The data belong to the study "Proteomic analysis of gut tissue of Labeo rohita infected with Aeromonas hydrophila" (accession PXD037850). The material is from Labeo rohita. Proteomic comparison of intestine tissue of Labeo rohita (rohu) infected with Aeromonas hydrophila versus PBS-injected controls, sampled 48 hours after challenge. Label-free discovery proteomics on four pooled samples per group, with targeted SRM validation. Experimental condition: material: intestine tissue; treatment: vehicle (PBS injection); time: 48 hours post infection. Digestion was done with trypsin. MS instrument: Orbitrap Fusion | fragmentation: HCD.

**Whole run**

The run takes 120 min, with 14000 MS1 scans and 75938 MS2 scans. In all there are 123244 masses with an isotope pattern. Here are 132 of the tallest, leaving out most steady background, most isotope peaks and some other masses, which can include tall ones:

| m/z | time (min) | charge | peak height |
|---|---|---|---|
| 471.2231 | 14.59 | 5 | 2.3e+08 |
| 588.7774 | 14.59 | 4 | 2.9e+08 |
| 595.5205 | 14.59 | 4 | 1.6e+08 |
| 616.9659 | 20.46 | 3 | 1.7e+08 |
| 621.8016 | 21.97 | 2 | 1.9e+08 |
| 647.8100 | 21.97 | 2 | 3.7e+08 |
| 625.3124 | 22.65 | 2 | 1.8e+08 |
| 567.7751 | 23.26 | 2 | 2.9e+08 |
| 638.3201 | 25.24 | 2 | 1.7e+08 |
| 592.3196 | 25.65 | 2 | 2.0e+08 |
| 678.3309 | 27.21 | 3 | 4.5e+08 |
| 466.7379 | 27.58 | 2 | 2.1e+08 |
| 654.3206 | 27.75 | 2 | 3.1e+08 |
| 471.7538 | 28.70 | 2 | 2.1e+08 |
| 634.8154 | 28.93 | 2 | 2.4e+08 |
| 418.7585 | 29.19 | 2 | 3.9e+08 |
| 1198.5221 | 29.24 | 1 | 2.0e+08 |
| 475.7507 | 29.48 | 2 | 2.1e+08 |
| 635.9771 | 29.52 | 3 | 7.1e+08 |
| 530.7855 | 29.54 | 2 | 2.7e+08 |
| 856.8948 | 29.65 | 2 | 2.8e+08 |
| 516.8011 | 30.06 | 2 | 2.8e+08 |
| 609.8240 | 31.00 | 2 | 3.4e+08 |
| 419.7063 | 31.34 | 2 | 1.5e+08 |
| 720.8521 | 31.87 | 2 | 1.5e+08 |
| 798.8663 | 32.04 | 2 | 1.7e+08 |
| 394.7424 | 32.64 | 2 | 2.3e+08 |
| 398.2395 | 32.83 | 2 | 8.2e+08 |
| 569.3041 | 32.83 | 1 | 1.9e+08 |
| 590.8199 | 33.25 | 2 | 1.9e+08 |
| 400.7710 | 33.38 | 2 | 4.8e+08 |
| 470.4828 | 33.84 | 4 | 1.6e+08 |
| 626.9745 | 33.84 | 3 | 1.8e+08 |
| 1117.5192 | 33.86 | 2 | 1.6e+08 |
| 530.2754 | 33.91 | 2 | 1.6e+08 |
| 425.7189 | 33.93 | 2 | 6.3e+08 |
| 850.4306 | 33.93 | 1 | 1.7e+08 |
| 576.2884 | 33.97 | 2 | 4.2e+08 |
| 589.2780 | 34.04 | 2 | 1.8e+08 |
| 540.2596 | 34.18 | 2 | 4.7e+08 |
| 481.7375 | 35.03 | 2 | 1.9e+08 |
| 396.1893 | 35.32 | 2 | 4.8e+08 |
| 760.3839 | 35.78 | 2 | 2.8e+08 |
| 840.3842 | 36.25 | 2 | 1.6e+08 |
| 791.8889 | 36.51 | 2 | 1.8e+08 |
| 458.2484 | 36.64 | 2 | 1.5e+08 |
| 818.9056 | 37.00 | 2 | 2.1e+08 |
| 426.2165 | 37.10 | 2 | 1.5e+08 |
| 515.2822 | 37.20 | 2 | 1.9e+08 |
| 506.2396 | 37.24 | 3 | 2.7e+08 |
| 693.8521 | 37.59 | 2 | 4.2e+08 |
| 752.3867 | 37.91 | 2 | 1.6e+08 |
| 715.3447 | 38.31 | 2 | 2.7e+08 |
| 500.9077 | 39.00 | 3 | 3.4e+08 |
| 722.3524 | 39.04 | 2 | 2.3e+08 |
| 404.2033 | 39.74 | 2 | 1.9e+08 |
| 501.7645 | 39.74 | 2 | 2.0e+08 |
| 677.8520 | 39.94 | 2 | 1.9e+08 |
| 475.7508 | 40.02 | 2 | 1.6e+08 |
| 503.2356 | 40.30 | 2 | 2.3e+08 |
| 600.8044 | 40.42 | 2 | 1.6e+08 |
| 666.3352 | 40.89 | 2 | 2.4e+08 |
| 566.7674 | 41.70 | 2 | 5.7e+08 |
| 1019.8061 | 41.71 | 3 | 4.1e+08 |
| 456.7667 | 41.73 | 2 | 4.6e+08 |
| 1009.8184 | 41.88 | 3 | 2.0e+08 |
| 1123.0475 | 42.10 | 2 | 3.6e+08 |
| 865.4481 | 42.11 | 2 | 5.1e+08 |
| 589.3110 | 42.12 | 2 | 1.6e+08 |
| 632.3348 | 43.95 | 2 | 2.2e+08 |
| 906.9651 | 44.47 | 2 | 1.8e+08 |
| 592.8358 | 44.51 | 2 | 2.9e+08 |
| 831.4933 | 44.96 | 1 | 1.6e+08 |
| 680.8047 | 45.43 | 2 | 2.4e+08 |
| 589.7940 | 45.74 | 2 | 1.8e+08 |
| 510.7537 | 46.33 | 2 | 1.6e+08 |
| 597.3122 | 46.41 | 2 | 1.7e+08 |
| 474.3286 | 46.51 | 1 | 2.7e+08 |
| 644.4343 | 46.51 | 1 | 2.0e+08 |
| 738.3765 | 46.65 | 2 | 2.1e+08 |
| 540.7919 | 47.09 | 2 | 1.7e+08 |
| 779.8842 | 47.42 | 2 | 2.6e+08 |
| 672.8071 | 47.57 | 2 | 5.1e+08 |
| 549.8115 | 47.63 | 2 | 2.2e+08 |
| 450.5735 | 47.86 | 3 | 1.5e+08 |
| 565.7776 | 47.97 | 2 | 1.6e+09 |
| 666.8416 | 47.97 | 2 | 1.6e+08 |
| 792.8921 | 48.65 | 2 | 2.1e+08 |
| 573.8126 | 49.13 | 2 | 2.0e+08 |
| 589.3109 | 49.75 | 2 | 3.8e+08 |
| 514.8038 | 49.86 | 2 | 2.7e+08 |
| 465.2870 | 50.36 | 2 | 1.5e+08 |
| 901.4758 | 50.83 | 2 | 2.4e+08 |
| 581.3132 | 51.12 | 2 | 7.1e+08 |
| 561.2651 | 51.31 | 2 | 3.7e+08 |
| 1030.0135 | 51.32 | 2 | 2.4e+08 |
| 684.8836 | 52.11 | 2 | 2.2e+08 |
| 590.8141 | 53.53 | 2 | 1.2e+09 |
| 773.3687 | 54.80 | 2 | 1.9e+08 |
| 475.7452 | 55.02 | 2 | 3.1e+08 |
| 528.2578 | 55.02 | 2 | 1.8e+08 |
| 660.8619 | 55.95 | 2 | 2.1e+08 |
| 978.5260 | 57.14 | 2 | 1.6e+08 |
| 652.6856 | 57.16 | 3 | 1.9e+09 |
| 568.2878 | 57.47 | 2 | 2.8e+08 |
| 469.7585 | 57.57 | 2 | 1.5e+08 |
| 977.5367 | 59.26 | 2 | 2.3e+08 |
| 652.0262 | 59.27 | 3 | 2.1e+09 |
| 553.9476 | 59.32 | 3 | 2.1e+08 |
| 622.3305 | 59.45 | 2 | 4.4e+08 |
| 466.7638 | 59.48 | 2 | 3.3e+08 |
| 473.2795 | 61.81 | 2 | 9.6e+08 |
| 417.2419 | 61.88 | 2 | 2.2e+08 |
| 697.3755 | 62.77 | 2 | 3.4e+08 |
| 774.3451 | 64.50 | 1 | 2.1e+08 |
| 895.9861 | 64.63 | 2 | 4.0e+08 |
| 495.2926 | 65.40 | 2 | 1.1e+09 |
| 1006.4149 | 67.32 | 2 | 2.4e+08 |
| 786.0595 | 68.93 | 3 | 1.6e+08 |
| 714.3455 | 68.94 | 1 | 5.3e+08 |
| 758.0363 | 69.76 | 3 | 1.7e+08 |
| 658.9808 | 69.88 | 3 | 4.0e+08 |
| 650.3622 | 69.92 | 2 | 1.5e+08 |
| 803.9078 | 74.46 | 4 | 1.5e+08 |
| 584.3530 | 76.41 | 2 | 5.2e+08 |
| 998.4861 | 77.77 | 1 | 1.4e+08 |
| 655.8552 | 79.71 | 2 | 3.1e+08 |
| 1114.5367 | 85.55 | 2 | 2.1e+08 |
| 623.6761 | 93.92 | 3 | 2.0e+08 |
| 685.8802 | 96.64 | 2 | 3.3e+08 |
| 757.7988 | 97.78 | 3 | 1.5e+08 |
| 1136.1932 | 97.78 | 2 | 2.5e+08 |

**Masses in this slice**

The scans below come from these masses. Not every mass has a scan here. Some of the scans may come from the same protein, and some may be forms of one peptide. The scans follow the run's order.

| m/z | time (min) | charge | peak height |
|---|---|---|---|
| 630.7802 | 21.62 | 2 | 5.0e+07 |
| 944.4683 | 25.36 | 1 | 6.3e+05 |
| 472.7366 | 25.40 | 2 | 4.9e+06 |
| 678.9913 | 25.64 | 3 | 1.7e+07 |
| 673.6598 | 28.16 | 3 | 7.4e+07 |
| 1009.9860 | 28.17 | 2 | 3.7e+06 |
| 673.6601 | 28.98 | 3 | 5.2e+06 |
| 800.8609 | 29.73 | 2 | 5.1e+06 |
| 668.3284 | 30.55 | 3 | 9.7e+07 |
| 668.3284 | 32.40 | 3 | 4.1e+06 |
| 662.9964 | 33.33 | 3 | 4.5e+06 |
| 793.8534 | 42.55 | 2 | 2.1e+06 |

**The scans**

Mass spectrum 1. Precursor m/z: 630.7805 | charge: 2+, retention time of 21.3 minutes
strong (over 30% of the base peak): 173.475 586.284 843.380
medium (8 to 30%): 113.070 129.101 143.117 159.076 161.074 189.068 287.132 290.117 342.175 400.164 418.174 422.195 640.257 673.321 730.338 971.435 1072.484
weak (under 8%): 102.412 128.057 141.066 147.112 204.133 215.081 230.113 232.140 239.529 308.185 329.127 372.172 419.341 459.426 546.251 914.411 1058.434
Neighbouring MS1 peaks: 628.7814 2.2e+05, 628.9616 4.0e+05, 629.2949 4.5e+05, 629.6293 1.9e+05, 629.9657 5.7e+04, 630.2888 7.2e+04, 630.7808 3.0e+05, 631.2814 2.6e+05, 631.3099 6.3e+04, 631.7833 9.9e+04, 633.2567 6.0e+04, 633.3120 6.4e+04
Best match: GMTGAP(ox)GSP(ox)GPDGK
Probability correct: 0.70
Fragment matches: y1-H2O = 129.101, TG-H2O internal = 141.066, y1 = 147.112, TG internal = 159.076, a2 = 161.074, b2 = 189.068, y2 = 204.133, TGA internal = 230.113, b3 = 290.117, b4-H2O = 329.127, b5-H2O = 400.164, b5 = 418.174, y9^2+ = 422.195, y6 = 586.284, y7 = 673.321, y8 = 730.338, y9 = 843.380, y10 = 914.411, y11 = 971.435, y12 = 1072.484

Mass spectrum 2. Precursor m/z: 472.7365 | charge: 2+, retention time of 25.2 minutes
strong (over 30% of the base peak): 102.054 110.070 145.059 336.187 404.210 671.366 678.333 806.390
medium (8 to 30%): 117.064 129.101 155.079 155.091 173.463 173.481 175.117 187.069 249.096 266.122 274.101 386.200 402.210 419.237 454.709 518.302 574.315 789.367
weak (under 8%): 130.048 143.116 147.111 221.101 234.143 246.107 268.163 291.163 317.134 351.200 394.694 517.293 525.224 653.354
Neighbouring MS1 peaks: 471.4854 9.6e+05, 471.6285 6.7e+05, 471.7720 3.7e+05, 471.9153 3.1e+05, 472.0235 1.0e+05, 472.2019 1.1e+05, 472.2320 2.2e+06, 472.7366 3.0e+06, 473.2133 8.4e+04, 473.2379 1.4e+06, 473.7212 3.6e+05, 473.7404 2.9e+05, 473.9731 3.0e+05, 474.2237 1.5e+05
Best match: SGEPGLP(ox)GSK
Probability correct: 0.90
Fragment matches: immonium E = 102.054, a2 = 117.064, y1-H2O = 129.101, b2 = 145.059, y1 = 147.111, PG internal = 155.079, GE internal = 187.069, y2 = 234.143, a3 = 246.107, PGL internal = 268.163, b3 = 274.101, y3 = 291.163, y7^2+ = 336.187, y4-H2O = 386.200, y4 = 404.210, y5 = 517.293, y6 = 574.315, y7-H2O = 653.354, y7 = 671.366

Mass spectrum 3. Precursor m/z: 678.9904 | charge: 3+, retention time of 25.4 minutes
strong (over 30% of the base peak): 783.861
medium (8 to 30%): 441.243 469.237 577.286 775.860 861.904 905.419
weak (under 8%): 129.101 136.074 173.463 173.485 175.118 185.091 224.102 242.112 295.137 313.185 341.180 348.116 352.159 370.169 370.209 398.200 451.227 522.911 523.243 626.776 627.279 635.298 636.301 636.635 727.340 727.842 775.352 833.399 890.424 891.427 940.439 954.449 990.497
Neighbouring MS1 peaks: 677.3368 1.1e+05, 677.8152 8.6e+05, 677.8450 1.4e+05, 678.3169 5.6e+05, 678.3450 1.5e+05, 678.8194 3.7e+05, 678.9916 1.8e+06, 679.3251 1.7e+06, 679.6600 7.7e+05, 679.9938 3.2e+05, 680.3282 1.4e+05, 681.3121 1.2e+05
Best match: AGPSGVP(ox)GQDGRP(ox)GP(ox)P(ox)GPAGSR
Probability correct: 0.20
Alternatives: AGPSGVP(ox)GQDGRP(ox)GPP(ox)GP(ox)AGSR (0.20)
These differ only in where the modification sits.
Fragment matches (first sequence): y1 = 175.118, PS internal = 185.091, GPS-H2O internal = 224.102, GPS internal = 242.112, b4-H2O = 295.137, PSGV internal = 341.180, b5-H2O = 352.159, b5 = 370.169, VP(ox)GQ internal = 398.200, a6 = 441.243, b6-H2O = 451.227, b6 = 469.237, y12^2+ = 577.286, P(ox)GQDGR internal = 627.279, y20^3+ = 636.301, y20^3+ isotope = 636.635, y15^2+ = 727.340, y15^2+ isotope = 727.842, y16-NH3^2+ = 775.352, y16-NH3^2+ isotope = 775.860, y16^2+ = 783.861, y17^2+ = 833.399, y18^2+ = 861.904, y19^2+ = 905.419, y10 = 940.439

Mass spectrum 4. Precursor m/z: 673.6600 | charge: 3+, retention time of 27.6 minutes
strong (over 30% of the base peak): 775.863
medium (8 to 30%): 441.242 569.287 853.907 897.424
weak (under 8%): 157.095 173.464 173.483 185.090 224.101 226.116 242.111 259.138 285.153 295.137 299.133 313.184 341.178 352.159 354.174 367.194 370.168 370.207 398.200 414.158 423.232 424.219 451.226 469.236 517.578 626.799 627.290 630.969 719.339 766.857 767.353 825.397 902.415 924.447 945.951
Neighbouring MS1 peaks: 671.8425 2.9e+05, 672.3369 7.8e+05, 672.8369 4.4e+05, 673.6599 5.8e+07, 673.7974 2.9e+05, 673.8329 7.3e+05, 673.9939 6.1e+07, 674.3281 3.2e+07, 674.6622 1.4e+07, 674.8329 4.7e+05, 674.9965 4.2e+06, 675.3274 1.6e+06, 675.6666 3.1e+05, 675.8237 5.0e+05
Best match: AGPSGVP(ox)GQDGRP(ox)GPP(ox)GPAGSR
Probability correct: 0.30
Fragment matches: GV internal = 157.095, PS internal = 185.090, GPS-H2O internal = 224.101, b3 = 226.116, GPS internal = 242.111, b4-H2O = 295.137, P(ox)GQ internal = 299.133, PSGV internal = 341.178, b5-H2O = 352.159, b5 = 370.168, VP(ox)GQ internal = 398.200, P(ox)GQD internal = 414.158, a6 = 441.242, b6-H2O = 451.226, b6 = 469.236, y12^2+ = 569.287, y13^2+ = 626.799, y20^3+ = 630.969, y15^2+ = 719.339, b17^2+ = 766.857, y16-NH3^2+ = 767.353, y16^2+ = 775.863, y17^2+ = 825.397, y18^2+ = 853.907, y19^2+ = 897.424, y10 = 924.447, y20^2+ = 945.951

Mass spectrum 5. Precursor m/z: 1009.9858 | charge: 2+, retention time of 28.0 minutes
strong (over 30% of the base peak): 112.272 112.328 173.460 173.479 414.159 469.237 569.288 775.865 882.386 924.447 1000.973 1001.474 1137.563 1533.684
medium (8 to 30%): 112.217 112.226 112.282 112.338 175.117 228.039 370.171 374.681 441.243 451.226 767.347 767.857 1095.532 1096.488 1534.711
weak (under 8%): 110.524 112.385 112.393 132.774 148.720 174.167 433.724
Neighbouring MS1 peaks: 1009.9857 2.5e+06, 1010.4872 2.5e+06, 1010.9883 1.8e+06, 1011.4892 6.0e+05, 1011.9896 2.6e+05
Best match: AGPSGVP(ox)GQDGRP(ox)GPP(ox)GPAGSR
Probability correct: 0.30
Fragment matches: y1 = 175.117, b5 = 370.171, P(ox)GQD internal = 414.159, a6 = 441.243, b6-H2O = 451.226, b6 = 469.237, y12^2+ = 569.288, y16-NH3^2+ = 767.347, y16^2+ = 775.865, b10 = 882.386, y10 = 924.447, precursor-H2O^2+ = 1000.973, precursor-NH3^2+ = 1001.474, b12 = 1095.532, y12 = 1137.563, y16-NH3 = 1533.684

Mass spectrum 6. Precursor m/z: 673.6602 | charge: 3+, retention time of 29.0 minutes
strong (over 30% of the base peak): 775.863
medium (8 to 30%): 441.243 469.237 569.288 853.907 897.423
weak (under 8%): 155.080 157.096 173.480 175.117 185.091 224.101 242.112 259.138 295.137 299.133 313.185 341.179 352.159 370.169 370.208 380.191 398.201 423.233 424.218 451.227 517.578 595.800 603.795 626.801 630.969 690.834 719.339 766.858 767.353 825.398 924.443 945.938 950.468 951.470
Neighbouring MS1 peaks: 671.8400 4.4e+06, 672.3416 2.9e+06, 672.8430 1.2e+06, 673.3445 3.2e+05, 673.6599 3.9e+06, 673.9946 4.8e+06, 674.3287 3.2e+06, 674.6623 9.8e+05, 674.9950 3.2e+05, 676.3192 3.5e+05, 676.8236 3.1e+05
Best match: AGPSGVP(ox)GQDGRP(ox)GPP(ox)GPAGSR
Probability correct: 0.60
Fragment matches: GP internal = 155.080, GV internal = 157.096, y1 = 175.117, PS internal = 185.091, GPS-H2O internal = 224.101, GPS internal = 242.112, b4-H2O = 295.137, P(ox)GQ internal = 299.133, PSGV internal = 341.179, b5-H2O = 352.159, b5 = 370.169, VP(ox)GQ internal = 398.201, a6 = 441.243, b6-H2O = 451.227, b6 = 469.237, y12^2+ = 569.288, y13^2+ = 626.801, y20^3+ = 630.969, y14^2+ = 690.834, y15^2+ = 719.339, b17^2+ = 766.858, y16-NH3^2+ = 767.353, y16^2+ = 775.863, y17^2+ = 825.398, y18^2+ = 853.907, y19^2+ = 897.423, y10 = 924.443

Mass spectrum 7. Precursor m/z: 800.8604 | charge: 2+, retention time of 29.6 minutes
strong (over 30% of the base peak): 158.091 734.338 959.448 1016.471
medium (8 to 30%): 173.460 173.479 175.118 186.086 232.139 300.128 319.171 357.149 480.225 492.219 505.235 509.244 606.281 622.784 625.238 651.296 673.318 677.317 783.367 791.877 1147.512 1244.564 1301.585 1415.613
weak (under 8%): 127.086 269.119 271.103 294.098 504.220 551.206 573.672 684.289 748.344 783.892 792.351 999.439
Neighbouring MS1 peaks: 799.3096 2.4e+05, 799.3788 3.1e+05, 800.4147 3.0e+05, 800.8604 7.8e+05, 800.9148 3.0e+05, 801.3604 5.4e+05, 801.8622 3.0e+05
Best match: (cam)-GANGPMGPQGATGESGR
Probability correct: 0.60
Fragment matches: a2 = 158.091, y1 = 175.118, b2 = 186.086, y2 = 232.139, b3 = 300.128, y3 = 319.171, b4 = 357.149, y10^2+ = 480.225, y5 = 505.235, y6 = 606.281, y13^2+ = 622.784, b7-NH3 = 625.238, y14^2+ = 651.296, y7 = 677.317, y8 = 734.338, y10 = 959.448, y11-NH3 = 999.439, y11 = 1016.471, y12 = 1147.512, y13 = 1244.564, y14 = 1301.585, y15 = 1415.613

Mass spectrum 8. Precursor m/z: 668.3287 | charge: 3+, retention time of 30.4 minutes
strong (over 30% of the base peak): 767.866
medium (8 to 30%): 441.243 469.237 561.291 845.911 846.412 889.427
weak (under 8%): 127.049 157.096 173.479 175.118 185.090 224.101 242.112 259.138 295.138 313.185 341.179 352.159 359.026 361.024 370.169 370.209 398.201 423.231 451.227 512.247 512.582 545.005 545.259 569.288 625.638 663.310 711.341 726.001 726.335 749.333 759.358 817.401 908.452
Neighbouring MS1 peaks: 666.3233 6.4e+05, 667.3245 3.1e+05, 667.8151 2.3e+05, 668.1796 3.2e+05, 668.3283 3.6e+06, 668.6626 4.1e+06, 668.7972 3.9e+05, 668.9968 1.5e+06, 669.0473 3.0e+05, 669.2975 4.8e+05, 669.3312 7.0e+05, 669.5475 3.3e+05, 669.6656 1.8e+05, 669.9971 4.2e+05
Best match: AGPSGVP(ox)GQDGRP(ox)GPPGPAGSR
Probability correct: 0.20
Alternatives: AGPSGVP(ox)GQDGRPGPP(ox)GPAGSR (0.15)
These differ only in where the modification sits.
Fragment matches (first sequence): GV internal = 157.096, y1 = 175.118, PS internal = 185.090, GPS-H2O internal = 224.101, GPS internal = 242.112, b4-H2O = 295.138, PSGV internal = 341.179, b5-H2O = 352.159, b5 = 370.169, VP(ox)GQ internal = 398.201, a6 = 441.243, b6-H2O = 451.227, b6 = 469.237, y12^2+ = 561.291, y20^3+ = 625.638, y15^2+ = 711.341, y16-NH3^2+ = 759.358, y16^2+ = 767.866, y17^2+ = 817.401, y18^2+ = 845.911, y18^2+ isotope = 846.412, y19^2+ = 889.427, y10 = 908.452

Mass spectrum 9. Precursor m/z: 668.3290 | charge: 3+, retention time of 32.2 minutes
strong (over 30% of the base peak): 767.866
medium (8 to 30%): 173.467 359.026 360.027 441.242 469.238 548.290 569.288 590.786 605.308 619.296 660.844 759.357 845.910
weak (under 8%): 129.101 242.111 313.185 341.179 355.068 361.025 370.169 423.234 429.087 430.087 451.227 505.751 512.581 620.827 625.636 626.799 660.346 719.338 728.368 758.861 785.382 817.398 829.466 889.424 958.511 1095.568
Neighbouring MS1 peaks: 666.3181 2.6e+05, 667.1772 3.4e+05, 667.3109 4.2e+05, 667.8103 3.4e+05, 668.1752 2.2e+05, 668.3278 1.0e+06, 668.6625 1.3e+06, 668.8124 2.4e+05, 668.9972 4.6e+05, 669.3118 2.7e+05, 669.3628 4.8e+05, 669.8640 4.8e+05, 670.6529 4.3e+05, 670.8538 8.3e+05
Best match: AGPSGVPGQDGRP(ox)GPP(ox)GPAGSR
Probability correct: 0.30
Fragment matches: GPS internal = 242.111, PSGV internal = 341.179, b5 = 370.169, a6 = 441.242, b6-H2O = 451.227, b6 = 469.238, y12^2+ = 569.288, y20^3+ = 625.636, y13^2+ = 626.799, y15^2+ = 719.338, b17^2+ = 758.861, y16-NH3^2+ = 759.357, y16^2+ = 767.866, y17^2+ = 817.398, y18^2+ = 845.910, y19^2+ = 889.424

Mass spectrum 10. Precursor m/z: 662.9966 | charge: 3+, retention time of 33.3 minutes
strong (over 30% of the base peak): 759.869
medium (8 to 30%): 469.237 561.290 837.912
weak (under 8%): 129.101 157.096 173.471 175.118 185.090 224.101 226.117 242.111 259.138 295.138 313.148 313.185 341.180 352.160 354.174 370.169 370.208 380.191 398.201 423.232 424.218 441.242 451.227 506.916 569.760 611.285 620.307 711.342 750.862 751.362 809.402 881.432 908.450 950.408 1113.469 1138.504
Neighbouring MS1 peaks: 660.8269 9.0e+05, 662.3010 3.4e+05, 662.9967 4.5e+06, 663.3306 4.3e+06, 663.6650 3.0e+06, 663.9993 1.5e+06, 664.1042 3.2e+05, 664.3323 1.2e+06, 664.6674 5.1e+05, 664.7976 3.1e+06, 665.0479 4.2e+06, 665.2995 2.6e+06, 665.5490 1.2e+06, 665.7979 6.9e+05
Best match: AGPSGVPGQDGRP(ox)GPPGPAGSR
Probability correct: 0.40
Alternatives: AGPSGVPGQDGRPGPP(ox)GPAGSR (0.30)
These differ only in where the modification sits.
Fragment matches (first sequence): GV-CO internal = 129.101, GV internal = 157.096, y1 = 175.118, PS internal = 185.090, GPS-H2O internal = 224.101, b3 = 226.117, GPS internal = 242.111, b4-H2O = 295.138, b4 = 313.148, PSGV internal = 341.180, b5-H2O = 352.160, b5 = 370.169, PGPAG internal = 380.191, y9^2+ = 398.201, a6 = 441.242, b6-H2O = 451.227, b6 = 469.237, y12^2+ = 561.290, PGQDGR internal = 611.285, y20^3+ = 620.307, y15^2+ = 711.342, b17^2+ = 750.862, b9 = 751.362, y16^2+ = 759.869, y17^2+ = 809.402, y18^2+ = 837.912, y19^2+ = 881.432, y10 = 908.450

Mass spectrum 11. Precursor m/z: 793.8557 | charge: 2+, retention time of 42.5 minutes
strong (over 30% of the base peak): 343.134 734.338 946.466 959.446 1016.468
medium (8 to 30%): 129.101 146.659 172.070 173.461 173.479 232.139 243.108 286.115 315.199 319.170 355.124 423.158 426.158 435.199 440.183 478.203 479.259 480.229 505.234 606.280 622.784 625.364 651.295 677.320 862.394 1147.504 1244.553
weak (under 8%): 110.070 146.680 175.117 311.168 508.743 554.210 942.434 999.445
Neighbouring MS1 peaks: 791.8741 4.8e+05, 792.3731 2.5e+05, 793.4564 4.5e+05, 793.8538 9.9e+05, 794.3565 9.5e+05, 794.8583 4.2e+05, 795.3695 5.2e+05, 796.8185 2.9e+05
Best match: (carb)-GANGPMGPQGATGESGR
Probability correct: 0.85
Fragment matches: b2 = 172.070, y1 = 175.117, y2 = 232.139, ANG internal = 243.108, b3 = 286.115, y3 = 319.170, b4 = 343.134, b5-NH3 = 423.158, b5 = 440.183, y10^2+ = 480.229, y5 = 505.234, y11^2+ = 508.743, y6 = 606.280, y13^2+ = 622.784, y14^2+ = 651.295, y7 = 677.320, y8 = 734.338, y9 = 862.394, y10-NH3 = 942.434, y10 = 959.446, y11-NH3 = 999.445, y11 = 1016.468, y12 = 1147.504, y13 = 1244.553

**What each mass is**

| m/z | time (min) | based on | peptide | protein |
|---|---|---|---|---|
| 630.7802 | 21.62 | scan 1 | GMTGAP(ox)GSP(ox)GPDGK (uncertain) | Collagen alpha-1(I) chain (A0ABQ8M7K3), if the peptide is right |
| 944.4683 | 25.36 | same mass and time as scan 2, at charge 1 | SGEPGLP(ox)GSK | Collagen alpha-1(I) chain (A0ABQ8M7K3) |
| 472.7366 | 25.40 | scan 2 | SGEPGLP(ox)GSK | Collagen alpha-1(I) chain (A0ABQ8M7K3) |
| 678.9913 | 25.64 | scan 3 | AGPSGVP(ox)GQDGRP(ox)GP(ox)P(ox)GPAGSR (only a guess) | Collagen alpha-1(I) chain (A0ABQ8M7K3), if the peptide is right |
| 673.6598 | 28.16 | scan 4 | AGPSGVP(ox)GQDGRP(ox)GPP(ox)GPAGSR (only a guess) | Collagen alpha-1(I) chain (A0ABQ8M7K3), if the peptide is right |
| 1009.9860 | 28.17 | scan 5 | AGPSGVP(ox)GQDGRP(ox)GPP(ox)GPAGSR (only a guess) | Collagen alpha-1(I) chain (A0ABQ8M7K3), if the peptide is right |
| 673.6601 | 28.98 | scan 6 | AGPSGVP(ox)GQDGRP(ox)GPP(ox)GPAGSR (uncertain) | Collagen alpha-1(I) chain (A0ABQ8M7K3), if the peptide is right |
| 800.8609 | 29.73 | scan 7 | (cam)-GANGPMGPQGATGESGR (uncertain) | Collagen alpha-1(I) chain (A0ABQ8M7K3), if the peptide is right |
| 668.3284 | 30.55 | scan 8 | AGPSGVP(ox)GQDGRP(ox)GPPGPAGSR (only a guess) | Collagen alpha-1(I) chain (A0ABQ8M7K3), if the peptide is right |
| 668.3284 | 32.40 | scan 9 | AGPSGVPGQDGRP(ox)GPP(ox)GPAGSR (only a guess) | Collagen alpha-1(I) chain (A0ABQ8M7K3), if the peptide is right |
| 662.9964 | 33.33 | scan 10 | AGPSGVPGQDGRP(ox)GPPGPAGSR (only a guess) | Collagen alpha-1(I) chain (A0ABQ8M7K3), if the peptide is right |
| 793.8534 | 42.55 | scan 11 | (carb)-GANGPMGPQGATGESGR | Collagen alpha-1(I) chain (A0ABQ8M7K3) |

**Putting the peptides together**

- Scans 2 and 11: 2 peptides of Collagen alpha-1(I) chain (H4Q32_017025, A0ABQ8M7K3). These scans cover residues 493-519 of its 1468 residues. Scans 1, 3, 4, 5, 6, 7, 8, 9 and 10 may belong here too.